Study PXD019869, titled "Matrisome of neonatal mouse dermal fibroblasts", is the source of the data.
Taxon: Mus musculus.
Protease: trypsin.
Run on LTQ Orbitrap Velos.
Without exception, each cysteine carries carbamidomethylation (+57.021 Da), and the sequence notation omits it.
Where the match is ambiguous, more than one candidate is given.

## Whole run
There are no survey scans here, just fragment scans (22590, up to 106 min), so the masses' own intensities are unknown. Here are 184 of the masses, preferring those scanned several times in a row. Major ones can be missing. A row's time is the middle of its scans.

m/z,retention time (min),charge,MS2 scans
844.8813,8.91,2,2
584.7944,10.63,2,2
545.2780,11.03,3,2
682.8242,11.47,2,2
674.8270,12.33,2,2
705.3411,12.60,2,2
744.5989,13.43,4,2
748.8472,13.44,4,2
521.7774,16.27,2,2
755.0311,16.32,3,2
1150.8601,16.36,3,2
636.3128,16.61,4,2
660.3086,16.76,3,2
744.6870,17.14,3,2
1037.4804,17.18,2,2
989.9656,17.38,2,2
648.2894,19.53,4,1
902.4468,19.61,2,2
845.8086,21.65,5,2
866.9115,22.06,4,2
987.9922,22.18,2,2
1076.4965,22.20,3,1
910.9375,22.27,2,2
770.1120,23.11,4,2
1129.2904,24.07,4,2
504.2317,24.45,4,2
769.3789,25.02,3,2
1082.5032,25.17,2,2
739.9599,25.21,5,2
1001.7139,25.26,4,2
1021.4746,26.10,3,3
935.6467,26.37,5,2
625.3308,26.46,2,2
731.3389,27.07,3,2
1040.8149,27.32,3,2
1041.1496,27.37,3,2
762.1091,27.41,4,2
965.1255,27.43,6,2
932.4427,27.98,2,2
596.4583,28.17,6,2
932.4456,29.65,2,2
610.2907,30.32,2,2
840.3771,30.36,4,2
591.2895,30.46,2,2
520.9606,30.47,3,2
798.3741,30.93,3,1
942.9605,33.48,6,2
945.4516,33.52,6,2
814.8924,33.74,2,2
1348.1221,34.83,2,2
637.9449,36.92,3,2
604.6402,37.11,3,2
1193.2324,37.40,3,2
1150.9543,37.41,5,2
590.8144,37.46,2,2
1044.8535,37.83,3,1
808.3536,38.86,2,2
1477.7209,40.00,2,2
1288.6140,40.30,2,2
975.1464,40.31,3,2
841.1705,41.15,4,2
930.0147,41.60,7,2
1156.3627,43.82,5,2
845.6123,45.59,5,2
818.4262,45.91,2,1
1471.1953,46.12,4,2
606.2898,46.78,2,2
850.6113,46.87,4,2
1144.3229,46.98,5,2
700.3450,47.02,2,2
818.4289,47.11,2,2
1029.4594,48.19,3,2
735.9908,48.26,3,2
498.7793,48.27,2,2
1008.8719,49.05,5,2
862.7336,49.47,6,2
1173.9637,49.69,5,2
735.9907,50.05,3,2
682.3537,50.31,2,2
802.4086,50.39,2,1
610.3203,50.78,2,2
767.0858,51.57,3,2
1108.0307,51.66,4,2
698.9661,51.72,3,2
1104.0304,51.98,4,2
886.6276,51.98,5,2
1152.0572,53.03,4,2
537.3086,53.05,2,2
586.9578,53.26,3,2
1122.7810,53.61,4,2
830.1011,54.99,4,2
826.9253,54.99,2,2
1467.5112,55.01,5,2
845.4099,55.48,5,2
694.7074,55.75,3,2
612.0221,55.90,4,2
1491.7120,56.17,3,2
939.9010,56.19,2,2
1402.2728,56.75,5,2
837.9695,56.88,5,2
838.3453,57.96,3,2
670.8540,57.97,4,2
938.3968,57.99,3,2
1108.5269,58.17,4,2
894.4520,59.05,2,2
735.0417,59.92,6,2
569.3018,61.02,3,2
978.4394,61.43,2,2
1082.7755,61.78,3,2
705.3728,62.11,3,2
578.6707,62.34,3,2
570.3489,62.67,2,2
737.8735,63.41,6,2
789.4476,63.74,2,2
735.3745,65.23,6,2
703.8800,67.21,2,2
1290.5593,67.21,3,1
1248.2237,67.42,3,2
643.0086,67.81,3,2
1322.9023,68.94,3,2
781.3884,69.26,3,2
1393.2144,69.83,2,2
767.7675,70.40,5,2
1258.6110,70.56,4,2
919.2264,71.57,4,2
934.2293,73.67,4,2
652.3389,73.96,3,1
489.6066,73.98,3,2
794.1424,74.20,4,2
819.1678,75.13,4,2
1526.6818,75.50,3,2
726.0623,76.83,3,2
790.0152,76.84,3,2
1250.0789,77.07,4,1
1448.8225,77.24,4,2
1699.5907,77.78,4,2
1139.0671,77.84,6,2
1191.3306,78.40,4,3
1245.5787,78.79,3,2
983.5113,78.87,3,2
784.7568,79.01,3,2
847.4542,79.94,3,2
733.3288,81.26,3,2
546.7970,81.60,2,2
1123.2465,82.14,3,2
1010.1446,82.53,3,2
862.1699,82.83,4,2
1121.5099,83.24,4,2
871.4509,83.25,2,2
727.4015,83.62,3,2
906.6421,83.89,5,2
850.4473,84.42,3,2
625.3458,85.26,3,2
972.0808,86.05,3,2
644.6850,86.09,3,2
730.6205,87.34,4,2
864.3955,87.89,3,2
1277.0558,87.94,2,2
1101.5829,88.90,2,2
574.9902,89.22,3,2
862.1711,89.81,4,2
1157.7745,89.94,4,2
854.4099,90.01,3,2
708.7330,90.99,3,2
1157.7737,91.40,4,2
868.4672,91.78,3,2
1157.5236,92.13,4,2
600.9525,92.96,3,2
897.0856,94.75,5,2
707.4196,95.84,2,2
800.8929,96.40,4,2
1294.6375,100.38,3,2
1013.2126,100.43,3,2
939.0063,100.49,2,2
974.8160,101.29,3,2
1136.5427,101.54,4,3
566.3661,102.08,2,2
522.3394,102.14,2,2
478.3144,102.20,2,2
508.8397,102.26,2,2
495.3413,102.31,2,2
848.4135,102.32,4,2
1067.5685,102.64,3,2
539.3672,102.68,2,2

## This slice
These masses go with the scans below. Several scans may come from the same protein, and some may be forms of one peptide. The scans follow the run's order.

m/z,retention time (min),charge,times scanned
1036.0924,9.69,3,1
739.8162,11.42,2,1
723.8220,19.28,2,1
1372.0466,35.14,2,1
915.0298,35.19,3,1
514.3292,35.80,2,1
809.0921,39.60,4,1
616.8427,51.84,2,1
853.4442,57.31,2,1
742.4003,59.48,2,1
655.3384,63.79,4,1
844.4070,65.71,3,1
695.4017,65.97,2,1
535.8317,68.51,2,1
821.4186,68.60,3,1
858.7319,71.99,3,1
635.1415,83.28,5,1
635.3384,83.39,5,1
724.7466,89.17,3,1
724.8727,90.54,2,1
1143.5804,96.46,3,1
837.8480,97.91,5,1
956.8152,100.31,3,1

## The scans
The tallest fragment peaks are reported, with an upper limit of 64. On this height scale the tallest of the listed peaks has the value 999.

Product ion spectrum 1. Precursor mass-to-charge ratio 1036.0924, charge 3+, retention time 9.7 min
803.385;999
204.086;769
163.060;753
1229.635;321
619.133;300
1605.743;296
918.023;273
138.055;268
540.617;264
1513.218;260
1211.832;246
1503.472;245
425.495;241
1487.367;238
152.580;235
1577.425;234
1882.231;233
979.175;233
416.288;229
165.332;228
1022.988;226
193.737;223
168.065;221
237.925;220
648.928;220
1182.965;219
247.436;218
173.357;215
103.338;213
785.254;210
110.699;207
Peptide candidates: no confident match

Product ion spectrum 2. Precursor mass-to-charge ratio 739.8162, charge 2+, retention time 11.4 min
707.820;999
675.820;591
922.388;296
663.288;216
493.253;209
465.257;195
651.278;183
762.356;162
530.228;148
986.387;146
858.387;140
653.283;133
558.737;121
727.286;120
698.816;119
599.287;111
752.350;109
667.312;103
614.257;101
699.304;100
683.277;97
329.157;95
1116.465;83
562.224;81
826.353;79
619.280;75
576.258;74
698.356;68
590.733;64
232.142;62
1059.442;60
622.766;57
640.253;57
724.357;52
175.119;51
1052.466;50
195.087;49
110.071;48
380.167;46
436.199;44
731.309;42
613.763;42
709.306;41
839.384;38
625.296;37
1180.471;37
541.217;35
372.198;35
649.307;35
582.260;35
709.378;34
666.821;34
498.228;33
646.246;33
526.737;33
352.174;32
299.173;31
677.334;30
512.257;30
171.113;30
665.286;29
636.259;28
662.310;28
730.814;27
Peptide candidates:
- IGQGHCVSGM[Oxidation]GM[Oxidation]GR | 0.99
Explained peaks:
175.119	y1
232.142	y2
436.199	y4
640.253	y6
727.286	y7
826.353	y8
986.387	y9
562.224	y10++
1180.471	y11
590.733	y11++
683.277	y13++
171.113	b2
299.173	b3
493.253	b5
653.283	b6
752.350	b7
839.384	b8
372.198	y4-CH4SO
576.258	y6-CH4SO
663.288	y7-CH4SO
762.356	y8-CH4SO
922.388	y9-CH4SO
1059.442	y10-CH4SO
530.228	y10-CH4SO++
1116.465	y11-CH4SO
558.737	y11-CH4SO++
646.246	y12-NH3++
651.278	y13-CH4SO++
636.259	b6-NH3
465.257	a5
724.357	a7
707.820	precursor-CH4SO++
730.814	precursor-H2O++
731.309	precursor-NH3++
380.167	internal GQGH
110.071	H immonium

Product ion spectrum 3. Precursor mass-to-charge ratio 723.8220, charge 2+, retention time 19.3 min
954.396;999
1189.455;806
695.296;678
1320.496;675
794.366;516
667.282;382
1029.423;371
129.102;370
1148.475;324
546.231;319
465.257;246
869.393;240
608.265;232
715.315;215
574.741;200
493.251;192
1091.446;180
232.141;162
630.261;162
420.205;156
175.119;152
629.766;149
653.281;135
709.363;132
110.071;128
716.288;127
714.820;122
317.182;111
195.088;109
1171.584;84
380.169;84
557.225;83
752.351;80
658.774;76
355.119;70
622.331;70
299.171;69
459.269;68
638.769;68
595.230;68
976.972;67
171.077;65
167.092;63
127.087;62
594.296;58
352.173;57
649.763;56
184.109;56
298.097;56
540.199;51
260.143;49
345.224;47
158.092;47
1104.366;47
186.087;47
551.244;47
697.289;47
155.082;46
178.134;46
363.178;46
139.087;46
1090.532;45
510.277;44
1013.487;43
Compared with scan 2, the neutral mass is about 31.99 Da lighter. The peaks in common include scan 2's b3, b5, b6, b7, y1 and y2. Shifted by that mass, divided by the ion's charge: that scan's y6 to 608.265, y7 to 695.296, y8 to 794.366, y9 to 954.396, y10++ to 546.231.
Peptide candidates:
- IGQGHCVSGMGMGR | 0.99
Explained peaks:
175.119	y1
232.141	y2
363.178	y3
420.205	y4
551.244	y5
608.265	y6
695.296	y7
794.366	y8
954.396	y9
1091.446	y10
546.231	y10++
1148.475	y11
574.741	y11++
638.769	y12++
667.282	y13++
299.171	b3
493.251	b5
653.281	b6
752.351	b7
158.092	y1-NH3
629.766	y12-H2O++
630.261	y12-NH3++
658.774	y13-NH3++
465.257	a5
714.820	precursor-H2O++
715.315	precursor-NH3++
167.092	internal GH-CO
186.087	internal GQ
195.088	internal GH
298.097	internal HC
355.119	internal GHC
380.169	internal GQGH
110.071	H immonium

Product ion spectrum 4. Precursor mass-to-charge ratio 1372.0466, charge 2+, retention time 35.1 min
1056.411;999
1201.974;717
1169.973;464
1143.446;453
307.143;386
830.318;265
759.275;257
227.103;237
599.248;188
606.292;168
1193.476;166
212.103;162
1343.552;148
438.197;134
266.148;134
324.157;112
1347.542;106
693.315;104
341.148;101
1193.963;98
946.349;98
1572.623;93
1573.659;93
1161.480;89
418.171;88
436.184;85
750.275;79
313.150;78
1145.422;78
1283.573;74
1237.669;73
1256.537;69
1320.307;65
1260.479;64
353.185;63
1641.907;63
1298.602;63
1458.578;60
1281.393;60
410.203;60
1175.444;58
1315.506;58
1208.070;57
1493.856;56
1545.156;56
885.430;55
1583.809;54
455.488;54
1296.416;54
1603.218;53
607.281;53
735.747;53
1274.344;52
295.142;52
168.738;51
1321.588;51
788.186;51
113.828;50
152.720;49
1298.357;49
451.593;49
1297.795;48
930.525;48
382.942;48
Peptide candidates:
- GGPEPPASSEM[Oxidation]DDNSLSPEACYECK | 0.99
Explained peaks:
307.143	y2
436.184	y3
599.248	y4
759.275	y5
830.318	y6
1143.446	y9
1256.537	y10
1343.552	y11
1572.623	y13
1201.974	y21++
212.103	b3
341.148	b4
438.197	b5
606.292	b7
693.315	b8
1056.411	b11
418.171	y3-H2O
1169.973	y21-CH4SO++
1193.476	y21-NH3++
313.150	a4
410.203	a5
227.103	internal PE
266.148	internal PPA
324.157	internal PEP
750.275	internal PEACYE

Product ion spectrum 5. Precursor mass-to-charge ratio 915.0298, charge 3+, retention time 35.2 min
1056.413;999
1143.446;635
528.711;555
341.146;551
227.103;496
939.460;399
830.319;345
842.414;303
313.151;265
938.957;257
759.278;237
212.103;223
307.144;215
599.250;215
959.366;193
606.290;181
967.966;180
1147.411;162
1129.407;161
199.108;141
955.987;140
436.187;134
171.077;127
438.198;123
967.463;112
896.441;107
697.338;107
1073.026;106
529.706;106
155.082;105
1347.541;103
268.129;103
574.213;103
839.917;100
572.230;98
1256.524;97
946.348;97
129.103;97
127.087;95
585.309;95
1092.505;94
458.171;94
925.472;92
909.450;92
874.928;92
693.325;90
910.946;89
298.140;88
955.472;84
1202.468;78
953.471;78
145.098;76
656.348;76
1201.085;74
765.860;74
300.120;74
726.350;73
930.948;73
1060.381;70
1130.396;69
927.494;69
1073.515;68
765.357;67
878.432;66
The same neutral mass as scan 4, in a different charge state and at about the same time. The peaks in common include scan 4's b8, y2, y3, y4, y5, y6, y9 and y10.
Peptide candidates:
- GGPEPPASSEM[Oxidation]DDNSLSPEACYECK | 0.99
Explained peaks:
307.144	y2
436.187	y3
599.250	y4
759.278	y5
830.319	y6
959.366	y7
528.711	y8++
1143.446	y9
572.230	y9++
1256.524	y10
212.103	b3
341.146	b4
438.198	b5
606.290	b7
693.325	b8
129.103	y1-H2O
313.151	a4
127.087	internal GP-CO
155.082	internal GP
199.108	internal PE-CO
227.103	internal PE
298.140	internal PEA
458.171	internal PEAC

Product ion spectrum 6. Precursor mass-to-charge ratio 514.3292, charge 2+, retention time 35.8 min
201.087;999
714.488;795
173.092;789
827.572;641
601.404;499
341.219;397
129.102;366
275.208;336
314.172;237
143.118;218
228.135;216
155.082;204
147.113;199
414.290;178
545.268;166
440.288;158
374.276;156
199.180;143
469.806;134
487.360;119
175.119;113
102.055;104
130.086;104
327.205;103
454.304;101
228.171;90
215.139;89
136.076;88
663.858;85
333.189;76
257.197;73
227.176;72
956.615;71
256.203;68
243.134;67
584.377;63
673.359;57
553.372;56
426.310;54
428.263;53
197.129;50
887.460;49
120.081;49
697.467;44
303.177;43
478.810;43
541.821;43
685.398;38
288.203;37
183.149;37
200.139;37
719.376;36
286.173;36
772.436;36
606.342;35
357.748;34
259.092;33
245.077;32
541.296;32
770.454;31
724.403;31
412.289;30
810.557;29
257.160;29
Peptide candidates:
- AEILNLVKK | 0.99
Explained peaks:
147.113	y1
275.208	y2
374.276	y3
487.360	y4
601.404	y5
714.488	y6
357.748	y6++
827.572	y7
414.290	y7++
956.615	y8
478.810	y8++
201.087	b2
314.172	b3
541.296	b5
129.102	y1-H2O
130.086	y1-NH3
257.197	y2-H2O
584.377	y5-NH3
697.467	y6-NH3
469.806	y8-H2O++
173.092	a2
286.173	a3
199.180	internal IL-CO
200.139	internal LN-CO
215.139	internal EI-CO
227.176	internal IL
228.135	internal LN
228.171	internal VK
243.134	internal EI
327.205	internal NLV
341.219	internal ILN
440.288	internal LNLV
454.304	internal ILNL
102.055	E immonium

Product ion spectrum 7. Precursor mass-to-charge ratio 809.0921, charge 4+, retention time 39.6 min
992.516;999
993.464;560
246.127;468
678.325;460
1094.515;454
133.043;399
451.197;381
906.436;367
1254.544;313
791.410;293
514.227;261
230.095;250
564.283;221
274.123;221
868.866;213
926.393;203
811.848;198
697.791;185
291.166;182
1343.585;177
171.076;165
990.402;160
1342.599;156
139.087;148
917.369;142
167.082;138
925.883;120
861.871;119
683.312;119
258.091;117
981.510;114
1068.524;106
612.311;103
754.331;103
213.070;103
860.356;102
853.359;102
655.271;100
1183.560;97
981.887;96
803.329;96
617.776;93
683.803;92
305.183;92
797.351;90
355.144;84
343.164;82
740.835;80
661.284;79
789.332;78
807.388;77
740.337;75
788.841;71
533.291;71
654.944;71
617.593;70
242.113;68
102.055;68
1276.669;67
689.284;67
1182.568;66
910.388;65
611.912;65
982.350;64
Peptide candidates:
- CPPGFTQHHTACIDNNECTSDINLCGSK | 0.99
Explained peaks:
291.166	y3
451.197	y4
564.283	y5
678.325	y6
791.410	y7
906.436	y8
993.464	y9
1094.515	y10
1254.544	y11
258.091	b2
355.144	b3
617.776	b11++
697.791	b12++
754.331	b13++
811.848	b14++
868.866	b15++
925.883	b16++
617.593	b16+++
990.402	b17++
689.284	b12-NH3++
803.329	b14-NH3++
860.356	b15-NH3++
917.369	b16-NH3++
981.887	b17-NH3++
133.043	a1
230.095	a2
343.164	internal IDN
102.055	E immonium
Apparently also in the isolation window: CICNSGYEVDITGK [z=2] - b2 274.123, y3 305.183, y5 533.291, y10 1068.524, y11 1182.568, y12 1342.599

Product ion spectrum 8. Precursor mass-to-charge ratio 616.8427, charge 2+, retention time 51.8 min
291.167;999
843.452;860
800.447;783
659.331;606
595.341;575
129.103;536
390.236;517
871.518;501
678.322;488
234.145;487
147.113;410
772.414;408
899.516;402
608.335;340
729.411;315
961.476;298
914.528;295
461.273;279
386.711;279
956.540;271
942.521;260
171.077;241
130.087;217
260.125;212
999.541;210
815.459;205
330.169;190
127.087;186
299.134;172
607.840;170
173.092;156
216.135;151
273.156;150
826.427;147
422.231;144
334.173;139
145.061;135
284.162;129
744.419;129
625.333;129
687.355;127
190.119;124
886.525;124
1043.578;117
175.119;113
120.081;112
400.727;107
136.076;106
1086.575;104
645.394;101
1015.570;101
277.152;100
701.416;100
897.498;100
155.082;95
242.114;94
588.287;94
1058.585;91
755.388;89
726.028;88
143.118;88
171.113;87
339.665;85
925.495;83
Peptide candidates:
- [Carbamyl]-RGSIMALAVGSK | 0.35
Explained peaks:
147.113	y1
234.145	y2
291.167	y3
390.236	y4
461.273	y5
645.394	y7
659.331	b6
330.169	b6++
772.414	b7
386.711	b7++
843.452	b8
422.231	b8++
942.521	b9
999.541	b10
1086.575	b11
129.103	y1-H2O
130.087	y1-NH3
216.135	y2-H2O
273.156	y3-H2O
1015.570	y11-H2O
755.388	b7-NH3
826.427	b8-NH3
925.495	b9-NH3
744.419	a7
815.459	a8
914.528	a9
1058.585	a11
607.840	precursor-H2O++
608.335	precursor-NH3++
143.118	internal AV-CO
145.061	internal GS
171.113	internal AV

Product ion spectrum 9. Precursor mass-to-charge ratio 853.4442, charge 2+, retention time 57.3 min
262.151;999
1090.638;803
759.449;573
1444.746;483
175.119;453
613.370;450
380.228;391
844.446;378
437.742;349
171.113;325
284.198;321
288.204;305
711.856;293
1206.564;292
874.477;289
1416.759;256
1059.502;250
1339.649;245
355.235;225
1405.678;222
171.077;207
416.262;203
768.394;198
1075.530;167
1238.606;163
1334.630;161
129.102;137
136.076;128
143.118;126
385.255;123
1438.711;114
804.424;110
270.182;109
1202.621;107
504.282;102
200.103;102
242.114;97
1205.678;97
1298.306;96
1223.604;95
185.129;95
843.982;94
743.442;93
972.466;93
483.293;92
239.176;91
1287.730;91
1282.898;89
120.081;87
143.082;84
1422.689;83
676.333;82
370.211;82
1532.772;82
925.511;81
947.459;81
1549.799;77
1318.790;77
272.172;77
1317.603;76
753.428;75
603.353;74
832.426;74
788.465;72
Peptide candidates:
- VAIAQFSDDVRLESR | 0.99
Explained peaks:
175.119	y1
262.151	y2
504.282	y4
759.449	y6
874.477	y7
437.742	y7++
1223.604	y10
676.333	y11++
1422.689	y12
711.856	y12++
768.394	y13++
171.113	b2
284.198	b3
355.235	b4
483.293	b5
832.426	b8
1202.621	b11
1444.746	b13
1059.502	y9-NH3
1334.630	y11-NH3
1405.678	y12-NH3
143.118	a2
804.424	a8
1416.759	a13
844.446	precursor-H2O++
185.129	internal AI
200.103	internal AQ
120.081	F immonium

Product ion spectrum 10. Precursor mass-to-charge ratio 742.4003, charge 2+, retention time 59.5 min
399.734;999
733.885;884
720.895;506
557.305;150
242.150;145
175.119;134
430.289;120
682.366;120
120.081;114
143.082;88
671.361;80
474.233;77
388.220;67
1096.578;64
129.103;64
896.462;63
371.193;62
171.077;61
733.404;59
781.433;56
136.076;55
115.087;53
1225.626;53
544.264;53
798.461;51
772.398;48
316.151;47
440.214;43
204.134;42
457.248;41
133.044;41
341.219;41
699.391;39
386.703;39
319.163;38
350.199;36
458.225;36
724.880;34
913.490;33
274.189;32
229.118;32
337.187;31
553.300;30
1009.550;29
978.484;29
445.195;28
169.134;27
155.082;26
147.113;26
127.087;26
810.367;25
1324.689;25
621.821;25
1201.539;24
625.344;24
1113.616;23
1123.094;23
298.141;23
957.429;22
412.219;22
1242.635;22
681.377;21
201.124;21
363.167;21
Peptide candidates:
- [Carbamyl]-VVESLDVGPDRVR | 0.90
Explained peaks:
175.119	y1
274.189	y2
430.289	y3
699.391	y6
350.199	y6++
798.461	y7
399.734	y7++
913.490	y8
457.248	y8++
557.305	y10++
621.821	y11++
671.361	y12++
143.082	b1
242.150	b2
371.193	b3
458.225	b4
625.344	y5-NH3
681.377	y6-H2O
682.366	y6-NH3
781.433	y7-NH3
896.462	y8-NH3
1009.550	y9-NH3
1096.578	y10-NH3
1225.626	y11-NH3
1324.689	y12-NH3
440.214	b4-H2O
553.300	b5-H2O
115.087	a1
733.885	precursor-NH3++
127.087	internal GP-CO
155.082	internal GP
201.124	internal SL
229.118	internal VE
298.141	internal VES-H2O
316.151	internal VES
445.195	internal ESLD

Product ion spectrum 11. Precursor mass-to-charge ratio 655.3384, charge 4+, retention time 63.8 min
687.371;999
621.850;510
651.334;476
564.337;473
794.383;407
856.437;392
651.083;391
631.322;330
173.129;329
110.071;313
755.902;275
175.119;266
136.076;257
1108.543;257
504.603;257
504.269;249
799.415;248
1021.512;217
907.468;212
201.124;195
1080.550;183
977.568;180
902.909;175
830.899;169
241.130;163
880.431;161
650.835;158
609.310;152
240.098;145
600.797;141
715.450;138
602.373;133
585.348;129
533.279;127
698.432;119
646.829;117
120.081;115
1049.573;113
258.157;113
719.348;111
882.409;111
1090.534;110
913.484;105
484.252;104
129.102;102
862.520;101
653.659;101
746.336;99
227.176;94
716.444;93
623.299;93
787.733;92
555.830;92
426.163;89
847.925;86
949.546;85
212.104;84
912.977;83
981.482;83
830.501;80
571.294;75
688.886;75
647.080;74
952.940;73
Peptide candidates:
- TRPEFYLNSHMDQQGVISAIRR | 0.99
Explained peaks:
175.119	y1
602.373	y5
564.337	y10++
621.850	y11++
687.371	y12++
755.902	y13++
504.269	y13+++
799.415	y14++
533.279	y14+++
856.437	y15++
571.294	y15+++
912.977	y16++
787.733	y20+++
258.157	b2
484.252	b4
631.322	b5
794.383	b6
907.468	b7
1021.512	b8
1108.543	b9
623.299	b10++
746.336	b12++
902.909	b15++
585.348	y5-NH3
698.432	y6-NH3
847.925	y15-NH3++
241.130	b2-NH3
1090.534	b9-H2O
1080.550	a9
650.835	precursor-H2O++++
651.083	precursor-NH3++++
173.129	internal IS-CO
201.124	internal IS
110.071	H immonium
120.081	F immonium
136.076	Y immonium
504.603	y13+++ isotope
651.334	precursor-NH3++++ isotope
913.484	y16++ isotope

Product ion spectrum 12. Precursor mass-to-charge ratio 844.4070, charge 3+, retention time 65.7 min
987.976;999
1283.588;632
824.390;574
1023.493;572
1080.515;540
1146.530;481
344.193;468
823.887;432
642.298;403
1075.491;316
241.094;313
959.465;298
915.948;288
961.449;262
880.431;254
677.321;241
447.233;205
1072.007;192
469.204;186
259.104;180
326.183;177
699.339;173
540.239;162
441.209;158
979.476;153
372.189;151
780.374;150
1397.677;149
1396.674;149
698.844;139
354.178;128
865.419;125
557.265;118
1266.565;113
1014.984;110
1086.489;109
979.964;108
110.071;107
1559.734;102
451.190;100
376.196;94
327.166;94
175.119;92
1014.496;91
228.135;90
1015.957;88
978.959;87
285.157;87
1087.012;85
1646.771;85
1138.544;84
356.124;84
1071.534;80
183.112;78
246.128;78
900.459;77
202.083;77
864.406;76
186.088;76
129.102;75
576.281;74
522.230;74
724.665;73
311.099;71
Peptide candidates:
- GGSGLNAGSALSYIHANHFTEAGGSR | 0.99
Explained peaks:
175.119	y1
376.196	y4
447.233	y5
677.321	y7
824.390	y8
961.449	y9
1075.491	y10
1146.530	y11
1283.588	y12
642.298	y12++
1396.674	y13
698.844	y13++
1559.734	y14
780.374	y14++
1646.771	y15
823.887	y15++
880.431	y16++
915.948	y17++
959.465	y18++
987.976	y19++
1023.493	y20++
1080.515	y21++
202.083	b3
259.104	b4
372.189	b5
557.265	b7
1266.565	y12-NH3
1014.496	y20-H2O++
1014.984	y20-NH3++
1072.007	y21-NH3++
241.094	b4-H2O
354.178	b5-H2O
469.204	b6-NH3
540.239	b7-NH3
344.193	a5
186.088	internal NA
228.135	internal LN
285.157	internal GLN
110.071	H immonium
1397.677	y13 isotope

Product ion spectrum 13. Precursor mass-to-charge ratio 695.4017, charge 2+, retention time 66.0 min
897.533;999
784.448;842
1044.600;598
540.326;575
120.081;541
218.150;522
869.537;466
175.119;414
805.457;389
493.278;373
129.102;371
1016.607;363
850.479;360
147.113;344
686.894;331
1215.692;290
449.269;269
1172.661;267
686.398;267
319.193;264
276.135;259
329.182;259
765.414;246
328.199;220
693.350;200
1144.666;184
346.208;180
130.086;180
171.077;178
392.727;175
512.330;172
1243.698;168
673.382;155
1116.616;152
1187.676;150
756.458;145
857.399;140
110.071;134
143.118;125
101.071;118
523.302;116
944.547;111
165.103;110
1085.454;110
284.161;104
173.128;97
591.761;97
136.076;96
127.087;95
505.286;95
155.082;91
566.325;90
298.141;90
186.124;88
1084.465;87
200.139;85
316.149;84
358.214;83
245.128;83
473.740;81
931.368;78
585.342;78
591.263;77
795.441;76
Peptide candidates:
- QRGVVPFIFQAK | 0.98
Explained peaks:
147.113	y1
218.150	y2
346.208	y3
493.278	y4
850.479	y7
540.326	b5
319.193	b6++
784.448	b7
392.727	b7++
897.533	b8
449.269	b8++
1044.600	b9
1172.661	b10
1243.698	b11
129.102	y1-H2O
130.086	y1-NH3
200.139	y2-H2O
328.199	y3-H2O
329.182	y3-NH3
523.302	b5-NH3
101.071	a1
512.330	a5
756.458	a7
869.537	a8
1016.607	a9
1144.666	a10
686.398	precursor-H2O++
686.894	precursor-NH3++
245.128	internal PF
276.135	internal FQ
358.214	internal PFI
505.286	internal PFIF
120.081	F immonium

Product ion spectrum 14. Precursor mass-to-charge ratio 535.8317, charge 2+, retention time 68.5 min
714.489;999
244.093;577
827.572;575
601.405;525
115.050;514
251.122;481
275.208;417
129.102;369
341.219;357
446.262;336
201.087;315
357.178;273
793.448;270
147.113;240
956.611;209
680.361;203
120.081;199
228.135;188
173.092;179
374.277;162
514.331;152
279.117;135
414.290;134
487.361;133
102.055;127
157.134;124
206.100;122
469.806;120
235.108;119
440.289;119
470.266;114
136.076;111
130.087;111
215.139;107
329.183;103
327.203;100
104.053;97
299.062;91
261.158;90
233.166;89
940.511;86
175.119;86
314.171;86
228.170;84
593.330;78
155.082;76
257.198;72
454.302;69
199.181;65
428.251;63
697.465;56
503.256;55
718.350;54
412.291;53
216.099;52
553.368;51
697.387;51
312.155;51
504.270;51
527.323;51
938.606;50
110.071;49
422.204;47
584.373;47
Compared with scan 6, the neutral mass is about 43.00 Da heavier. Recurring here: scan 6's y2, y3, y4, y5, y6, y7, y7++ and y8. Moved by the same mass: scan 6's b2 to 244.093, b3 to 357.178.
Peptide candidates:
- [Carbamyl]-AEILNLVKK | 0.85
Explained peaks:
147.113	y1
275.208	y2
374.277	y3
487.361	y4
601.405	y5
714.489	y6
827.572	y7
414.290	y7++
956.611	y8
115.050	b1
244.093	b2
357.178	b3
470.266	b4
697.387	b6
129.102	y1-H2O
130.087	y1-NH3
257.198	y2-H2O
584.373	y5-NH3
697.465	y6-NH3
938.606	y8-H2O
469.806	y8-H2O++
680.361	b6-NH3
216.099	a2
329.183	a3
527.323	precursor-NH3++
228.135	internal LN
228.170	internal VK
327.203	internal NLV
341.219	internal ILN
440.289	internal LNLV
454.302	internal ILNL
102.055	E immonium

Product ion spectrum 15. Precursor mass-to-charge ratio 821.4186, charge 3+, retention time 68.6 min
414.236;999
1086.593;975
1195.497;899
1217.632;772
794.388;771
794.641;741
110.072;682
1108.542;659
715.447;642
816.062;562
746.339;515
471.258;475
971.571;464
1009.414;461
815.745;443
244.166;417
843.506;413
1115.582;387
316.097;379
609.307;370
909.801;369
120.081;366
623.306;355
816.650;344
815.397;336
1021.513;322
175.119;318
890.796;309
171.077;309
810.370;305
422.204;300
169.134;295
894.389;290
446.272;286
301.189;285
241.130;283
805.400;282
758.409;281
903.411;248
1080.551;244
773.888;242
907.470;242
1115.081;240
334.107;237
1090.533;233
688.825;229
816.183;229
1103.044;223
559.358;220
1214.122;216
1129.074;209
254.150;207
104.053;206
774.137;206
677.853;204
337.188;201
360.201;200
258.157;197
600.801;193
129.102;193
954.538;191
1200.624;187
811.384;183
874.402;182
Compared with scan 11, this peptide measures about 156.09 Da lighter. Recurring here: scan 11's b2, b6, b7, b8, b9, b10++, b12++ and y1. Shifted by that mass, divided by the ion's charge: that scan's y5 to 446.272 (y4 here), y13++ to 677.853 (y12++ here).
Peptide candidates:
- TRPEFYLNSHMDQQGVISAIR | 0.99
Explained peaks:
175.119	y1
446.272	y4
559.358	y5
715.447	y7
843.506	y8
971.571	y9
1086.593	y10
1217.632	y11
677.853	y12++
1103.044	y19++
258.157	b2
794.388	b6
907.470	b7
1021.513	b8
1108.542	b9
623.306	b10++
688.825	b11++
746.339	b12++
810.370	b13++
874.402	b14++
954.538	y9-NH3
241.130	b2-NH3
1090.533	b9-H2O
894.389	b15-NH3++
1080.551	a9
815.745	precursor-NH3+++
104.053	M immonium
110.072	H immonium
120.081	F immonium

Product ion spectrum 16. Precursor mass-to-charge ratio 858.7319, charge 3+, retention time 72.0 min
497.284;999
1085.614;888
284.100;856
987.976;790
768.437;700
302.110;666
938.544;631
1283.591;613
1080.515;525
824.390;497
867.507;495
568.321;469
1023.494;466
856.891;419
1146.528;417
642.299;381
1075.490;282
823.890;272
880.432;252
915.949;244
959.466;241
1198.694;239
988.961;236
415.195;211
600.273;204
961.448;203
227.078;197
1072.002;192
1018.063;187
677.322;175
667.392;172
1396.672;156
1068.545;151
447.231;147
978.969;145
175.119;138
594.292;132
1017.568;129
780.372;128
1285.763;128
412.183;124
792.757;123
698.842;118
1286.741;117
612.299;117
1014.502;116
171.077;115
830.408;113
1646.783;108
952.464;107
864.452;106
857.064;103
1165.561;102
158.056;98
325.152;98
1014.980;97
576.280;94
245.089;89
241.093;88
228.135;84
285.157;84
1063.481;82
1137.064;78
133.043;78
Compared with scan 12, this peptide measures about 42.97 Da heavier. Recurring here: that scan's y15, y15++, y16++, y17++, y18++, y19++, y20++ and y21++.
Peptide candidates:
- [Carbamyl]-GGSGLNAGSALSYIHANHFTEAGGSR | 0.90
Explained peaks:
175.119	y1
447.231	y5
576.280	y6
677.322	y7
824.390	y8
961.448	y9
1075.490	y10
1146.528	y11
1283.591	y12
642.299	y12++
1396.672	y13
698.842	y13++
780.372	y14++
1646.783	y15
823.890	y15++
880.432	y16++
915.949	y17++
959.466	y18++
987.976	y19++
1023.494	y20++
1080.515	y21++
1137.064	y22++
1165.561	y23++
158.056	b2
245.089	b3
302.110	b4
415.195	b5
600.273	b7
978.969	y19-H2O++
1014.980	y20-NH3++
1072.002	y21-NH3++
227.078	b3-H2O
284.100	b4-H2O
228.135	internal LN
285.157	internal GLN

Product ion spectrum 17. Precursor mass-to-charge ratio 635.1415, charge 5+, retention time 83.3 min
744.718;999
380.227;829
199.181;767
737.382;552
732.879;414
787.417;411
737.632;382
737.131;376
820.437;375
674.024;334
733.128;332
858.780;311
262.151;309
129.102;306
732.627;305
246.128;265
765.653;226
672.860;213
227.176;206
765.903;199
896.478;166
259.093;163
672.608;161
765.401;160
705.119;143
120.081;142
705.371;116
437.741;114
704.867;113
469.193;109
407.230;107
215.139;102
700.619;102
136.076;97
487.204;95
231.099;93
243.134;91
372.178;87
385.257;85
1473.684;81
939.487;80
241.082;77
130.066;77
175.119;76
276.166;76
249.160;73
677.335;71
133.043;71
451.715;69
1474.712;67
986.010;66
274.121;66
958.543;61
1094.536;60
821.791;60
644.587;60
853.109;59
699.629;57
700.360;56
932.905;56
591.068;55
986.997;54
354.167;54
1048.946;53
Against scan 9, the neutral mass is about 1465.80 Da heavier. Shared peaks include that scan's y1, y2 and y7++.
Peptide candidates:
- IIEELDVKPDGTRVAIAQFSDDVRLESR | 0.90
Explained peaks:
175.119	y1
262.151	y2
380.227	y6++
437.741	y7++
674.024	y18+++
744.718	y20+++
787.417	y21+++
820.437	y22+++
858.780	y23+++
896.478	y24+++
939.487	y25+++
227.176	b2
199.181	a2
215.139	internal IE-CO
231.099	internal EE-CO
241.082	internal EE-H2O
243.134	internal IE
259.093	internal EE
354.167	internal IEE-H2O
372.178	internal IEE
487.204	internal EELD
120.081	F immonium

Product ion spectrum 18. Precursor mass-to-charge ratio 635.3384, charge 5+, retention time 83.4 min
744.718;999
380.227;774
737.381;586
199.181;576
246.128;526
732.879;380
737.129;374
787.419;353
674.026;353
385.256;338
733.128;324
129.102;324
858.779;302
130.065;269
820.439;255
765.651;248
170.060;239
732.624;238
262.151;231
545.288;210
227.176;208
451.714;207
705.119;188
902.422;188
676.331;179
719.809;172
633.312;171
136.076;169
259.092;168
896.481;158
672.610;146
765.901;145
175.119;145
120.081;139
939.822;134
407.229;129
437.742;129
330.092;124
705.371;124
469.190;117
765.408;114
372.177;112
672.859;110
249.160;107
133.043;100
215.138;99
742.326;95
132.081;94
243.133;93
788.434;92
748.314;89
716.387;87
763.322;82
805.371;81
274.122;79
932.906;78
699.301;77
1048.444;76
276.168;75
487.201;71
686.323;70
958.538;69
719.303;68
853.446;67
Peptide candidates:
- IIEELDVKPDGTRVAIAQFSDDVRLESR isolated at M+1 | 0.90
Explained peaks:
175.119	y1
262.151	y2
380.227	y6++
437.742	y7++
676.331	y11++
853.446	y15++
674.026	y18+++
744.718	y20+++
787.419	y21+++
820.439	y22+++
858.779	y23+++
896.481	y24+++
227.176	b2
199.181	a2
372.177	internal IEE
487.201	internal EELD
120.081	F immonium

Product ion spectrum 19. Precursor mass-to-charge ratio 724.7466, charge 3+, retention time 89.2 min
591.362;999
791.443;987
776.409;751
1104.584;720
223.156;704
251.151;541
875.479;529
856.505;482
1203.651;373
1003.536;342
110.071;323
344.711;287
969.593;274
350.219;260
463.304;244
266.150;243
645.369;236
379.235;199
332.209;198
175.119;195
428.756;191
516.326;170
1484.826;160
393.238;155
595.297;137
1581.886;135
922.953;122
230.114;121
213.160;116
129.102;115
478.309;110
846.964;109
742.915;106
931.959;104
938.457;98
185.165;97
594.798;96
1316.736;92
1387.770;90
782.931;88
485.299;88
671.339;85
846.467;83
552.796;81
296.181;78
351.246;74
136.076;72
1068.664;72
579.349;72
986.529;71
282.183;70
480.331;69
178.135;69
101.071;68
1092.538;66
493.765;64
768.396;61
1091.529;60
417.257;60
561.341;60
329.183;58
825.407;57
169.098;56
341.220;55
Peptide candidates:
- HIVLQPPAIVTQVMEVNKR | 0.99
Explained peaks:
175.119	y1
417.257	y3
516.326	y4
645.369	y5
776.409	y6
875.479	y7
1003.536	y8
1104.584	y9
552.796	y9++
1203.651	y10
1316.736	y11
1387.770	y12
1484.826	y13
742.915	y13++
1581.886	y14
791.443	y14++
251.151	b2
350.219	b3
463.304	b4
591.362	b5
296.181	b5++
344.711	b6++
393.238	b7++
856.505	b8
428.756	b8++
969.593	b9
485.299	b9++
1068.664	b10
782.931	y14-NH3++
846.467	y15-H2O++
846.964	y15-NH3++
332.209	b3-H2O
223.156	a2
169.098	internal PA
185.165	internal IV-CO
213.160	internal IV
230.114	internal TQ
266.150	internal PPA
282.183	internal PAI
329.183	internal VTQ
341.220	internal VLQ
379.235	internal PPAI
579.349	internal PPAIVT
101.071	Q immonium
110.071	H immonium

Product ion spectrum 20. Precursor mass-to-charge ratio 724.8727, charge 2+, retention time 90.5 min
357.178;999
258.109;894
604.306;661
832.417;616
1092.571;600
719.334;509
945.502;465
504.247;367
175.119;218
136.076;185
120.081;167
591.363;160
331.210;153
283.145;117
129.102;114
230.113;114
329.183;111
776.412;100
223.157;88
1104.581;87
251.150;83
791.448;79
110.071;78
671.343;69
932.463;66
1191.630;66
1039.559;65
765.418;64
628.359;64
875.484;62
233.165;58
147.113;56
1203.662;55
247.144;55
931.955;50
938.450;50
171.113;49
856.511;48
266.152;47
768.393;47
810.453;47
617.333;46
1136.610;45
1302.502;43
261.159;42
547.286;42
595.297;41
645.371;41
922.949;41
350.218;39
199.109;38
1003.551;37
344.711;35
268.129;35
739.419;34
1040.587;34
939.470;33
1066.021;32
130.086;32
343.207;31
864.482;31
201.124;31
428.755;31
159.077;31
Peptide candidates:
- [Carbamyl]-DVVFLIDGSEGVR | 0.85
Explained peaks:
175.119	y1
331.210	y3
547.286	y5
604.306	y6
719.334	y7
832.417	y8
945.502	y9
1092.571	y10
1191.630	y11
258.109	b2
357.178	b3
504.247	b4
617.333	b5
230.113	a2
329.183	a3
233.165	internal FL-CO
247.144	internal VF
261.159	internal FL
120.081	F immonium

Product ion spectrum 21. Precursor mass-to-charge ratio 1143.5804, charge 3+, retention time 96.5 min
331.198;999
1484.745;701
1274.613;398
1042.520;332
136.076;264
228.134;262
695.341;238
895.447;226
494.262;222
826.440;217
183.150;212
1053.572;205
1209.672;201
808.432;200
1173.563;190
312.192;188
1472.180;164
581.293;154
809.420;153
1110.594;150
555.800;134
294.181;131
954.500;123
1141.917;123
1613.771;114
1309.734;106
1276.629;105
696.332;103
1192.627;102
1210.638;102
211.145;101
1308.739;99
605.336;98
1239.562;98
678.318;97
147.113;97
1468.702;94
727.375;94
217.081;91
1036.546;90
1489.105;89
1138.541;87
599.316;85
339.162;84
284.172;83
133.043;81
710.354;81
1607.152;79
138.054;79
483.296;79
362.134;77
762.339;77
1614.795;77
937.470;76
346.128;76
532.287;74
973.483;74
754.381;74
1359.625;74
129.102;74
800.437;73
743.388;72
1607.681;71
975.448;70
Peptide candidates:
- LSVGNQQVQVGVVQYSEEPITMFSLNSYPSK | 0.99
Explained peaks:
147.113	y1
331.198	y3
494.262	y4
581.293	y5
695.341	y6
808.432	y7
895.447	y8
1042.520	y9
1173.563	y10
1274.613	y11
1484.745	y13
1613.771	y14
1614.795	y29++
599.316	b6
727.375	b7
826.440	b8
954.500	b9
1053.572	b10
1110.594	b11
1209.672	b12
1308.739	b13
129.102	y1-H2O
678.318	y6-NH3
339.162	y6-H2O++
710.354	b7-NH3
809.420	b8-NH3
937.470	b9-NH3
1036.546	b10-NH3
1192.627	b12-NH3
183.150	internal PI-CO
211.145	internal PI
217.081	internal SE
228.134	internal QV
294.181	internal PIT-H2O
312.192	internal PIT
346.128	internal SEE
136.076	Y immonium
1309.734	b13 isotope

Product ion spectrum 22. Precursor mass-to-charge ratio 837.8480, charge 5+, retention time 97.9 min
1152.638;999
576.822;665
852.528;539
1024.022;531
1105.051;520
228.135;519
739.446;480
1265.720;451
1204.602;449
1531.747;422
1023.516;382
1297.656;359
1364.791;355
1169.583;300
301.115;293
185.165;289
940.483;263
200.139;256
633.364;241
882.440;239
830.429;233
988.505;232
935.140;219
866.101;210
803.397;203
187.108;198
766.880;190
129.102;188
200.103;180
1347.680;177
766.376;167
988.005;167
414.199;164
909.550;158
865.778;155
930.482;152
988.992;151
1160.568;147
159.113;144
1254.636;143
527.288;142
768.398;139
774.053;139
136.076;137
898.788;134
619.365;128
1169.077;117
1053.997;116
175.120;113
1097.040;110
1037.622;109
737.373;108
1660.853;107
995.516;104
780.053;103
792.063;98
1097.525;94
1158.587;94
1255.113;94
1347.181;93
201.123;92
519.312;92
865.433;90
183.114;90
Peptide candidates:
- VIQRLEIGQDLVQVSVAQYADTVKPEFYLNSYTNKR | 0.99
Explained peaks:
175.120	y1
768.398	y6
882.440	y7
995.516	y8
1158.587	y9
1531.747	y12
766.376	y12++
830.429	y13++
930.482	y15++
988.005	y16++
1023.516	y17++
1105.051	y18++
1169.077	y19++
1204.602	y20++
803.397	y20+++
1297.656	y22++
865.433	y22+++
1347.181	y23++
739.446	b6
852.528	b7
909.550	b8
1037.622	b9
519.312	b9++
1152.638	b10
576.822	b10++
1265.720	b11
633.364	b11++
1364.791	b12
1160.568	y19-NH3++
185.165	a2
159.113	internal VS-CO
183.114	internal TV-H2O
187.108	internal VS
200.103	internal AQ
200.139	internal VQ-CO
201.123	internal TV
228.135	internal VQ
301.115	internal GQD
414.199	internal IGQD
136.076	Y immonium
766.880	y12++ isotope
988.505	y16++ isotope
1024.022	y17++ isotope
1169.583	y19++ isotope
1347.680	y23++ isotope

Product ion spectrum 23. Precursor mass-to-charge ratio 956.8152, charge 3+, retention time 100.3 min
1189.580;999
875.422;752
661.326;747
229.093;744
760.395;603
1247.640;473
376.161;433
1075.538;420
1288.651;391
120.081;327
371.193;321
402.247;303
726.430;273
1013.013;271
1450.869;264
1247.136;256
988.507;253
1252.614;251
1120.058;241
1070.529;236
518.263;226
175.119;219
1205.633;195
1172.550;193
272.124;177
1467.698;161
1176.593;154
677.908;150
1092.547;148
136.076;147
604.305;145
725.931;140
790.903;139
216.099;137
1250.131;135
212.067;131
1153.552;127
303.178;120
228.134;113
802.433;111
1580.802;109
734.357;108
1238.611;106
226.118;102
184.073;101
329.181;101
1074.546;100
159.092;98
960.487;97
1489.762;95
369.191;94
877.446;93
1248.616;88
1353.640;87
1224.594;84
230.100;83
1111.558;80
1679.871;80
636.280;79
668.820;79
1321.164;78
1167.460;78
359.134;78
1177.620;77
Peptide candidates:
- NNFPYVRDFVTNLVNSLDVGSDNIR | 0.99
Explained peaks:
175.119	y1
402.247	y3
604.305	y5
661.326	y6
760.395	y7
875.422	y8
988.507	y9
1075.538	y10
1189.580	y11
1288.651	y12
1247.136	y22++
229.093	b2
376.161	b3
636.280	b5
1153.552	b9
1252.614	b10
1467.698	b12
734.357	b12++
1580.802	b13
790.903	b13++
1679.871	b14
1176.593	b21++
1172.550	y11-NH3
212.067	b2-NH3
359.134	b3-NH3
668.820	b11-NH3++
216.099	internal TN
228.134	internal NL
272.124	internal DVG
329.181	internal TNL
120.081	F immonium
136.076	Y immonium
1247.640	y22++ isotope

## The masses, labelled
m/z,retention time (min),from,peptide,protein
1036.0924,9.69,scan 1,unassigned,-
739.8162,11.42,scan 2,IGQGHCVSGM[Oxidation]GM[Oxidation]GR,Fbn1
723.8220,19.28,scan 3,IGQGHCVSGMGMGR,Fbn1
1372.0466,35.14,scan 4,GGPEPPASSEM[Oxidation]DDNSLSPEACYECK,Fbn1
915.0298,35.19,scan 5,GGPEPPASSEM[Oxidation]DDNSLSPEACYECK,Fbn1
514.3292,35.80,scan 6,AEILNLVKK,Col6a3
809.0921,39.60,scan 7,CPPGFTQHHTACIDNNECTSDINLCGSK,Fbn1
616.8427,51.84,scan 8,[Carbamyl]-RGSIMALAVGSK (only a guess),"Col6a3, if the peptide is right"
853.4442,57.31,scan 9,VAIAQFSDDVRLESR,Col6a3
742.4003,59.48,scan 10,[Carbamyl]-VVESLDVGPDRVR,Col6a3
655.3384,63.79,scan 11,TRPEFYLNSHMDQQGVISAIRR,Col6a3
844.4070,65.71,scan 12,GGSGLNAGSALSYIHANHFTEAGGSR,Col6a3
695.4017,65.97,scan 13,QRGVVPFIFQAK,Col6a3
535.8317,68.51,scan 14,[Carbamyl]-AEILNLVKK,Col6a3
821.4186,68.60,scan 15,TRPEFYLNSHMDQQGVISAIR,Col6a3
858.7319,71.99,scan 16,[Carbamyl]-GGSGLNAGSALSYIHANHFTEAGGSR,Col6a3
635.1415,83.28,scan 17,IIEELDVKPDGTRVAIAQFSDDVRLESR,Col6a3
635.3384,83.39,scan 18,IIEELDVKPDGTRVAIAQFSDDVRLESR isolated at M+1,Col6a3
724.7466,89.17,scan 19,HIVLQPPAIVTQVMEVNKR,Col6a3
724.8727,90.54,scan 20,[Carbamyl]-DVVFLIDGSEGVR,Col6a3
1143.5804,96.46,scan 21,LSVGNQQVQVGVVQYSEEPITMFSLNSYPSK,Col6a3
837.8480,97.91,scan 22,VIQRLEIGQDLVQVSVAQYADTVKPEFYLNSYTNKR,Col6a3
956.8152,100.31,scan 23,NNFPYVRDFVTNLVNSLDVGSDNIR,Col6a3

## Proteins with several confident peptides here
- Scans 2, 3, 4, 5 and 7: 3 peptides of Fibrillin-1 (Fbn1, Q61554). These scans cover residues 2513-2540 and 2683-2721 of its 2873 residues.
- Scans 6, 9, 10, 11, 12, 13, 14, 15, 16, 17, 18, 19, 20, 21, 22 and 23: 13 peptides of Collagen alpha-3(VI) chain (Col6a3, E9PWQ3). These scans cover residues 271-301, 425-443, 470-505, 652-676, 712-737, 861-888, 896-904, 964-975, 1026-1038, 1051-1063 and 1073-1094 of its 3284 residues. Scan 8 may belong here too.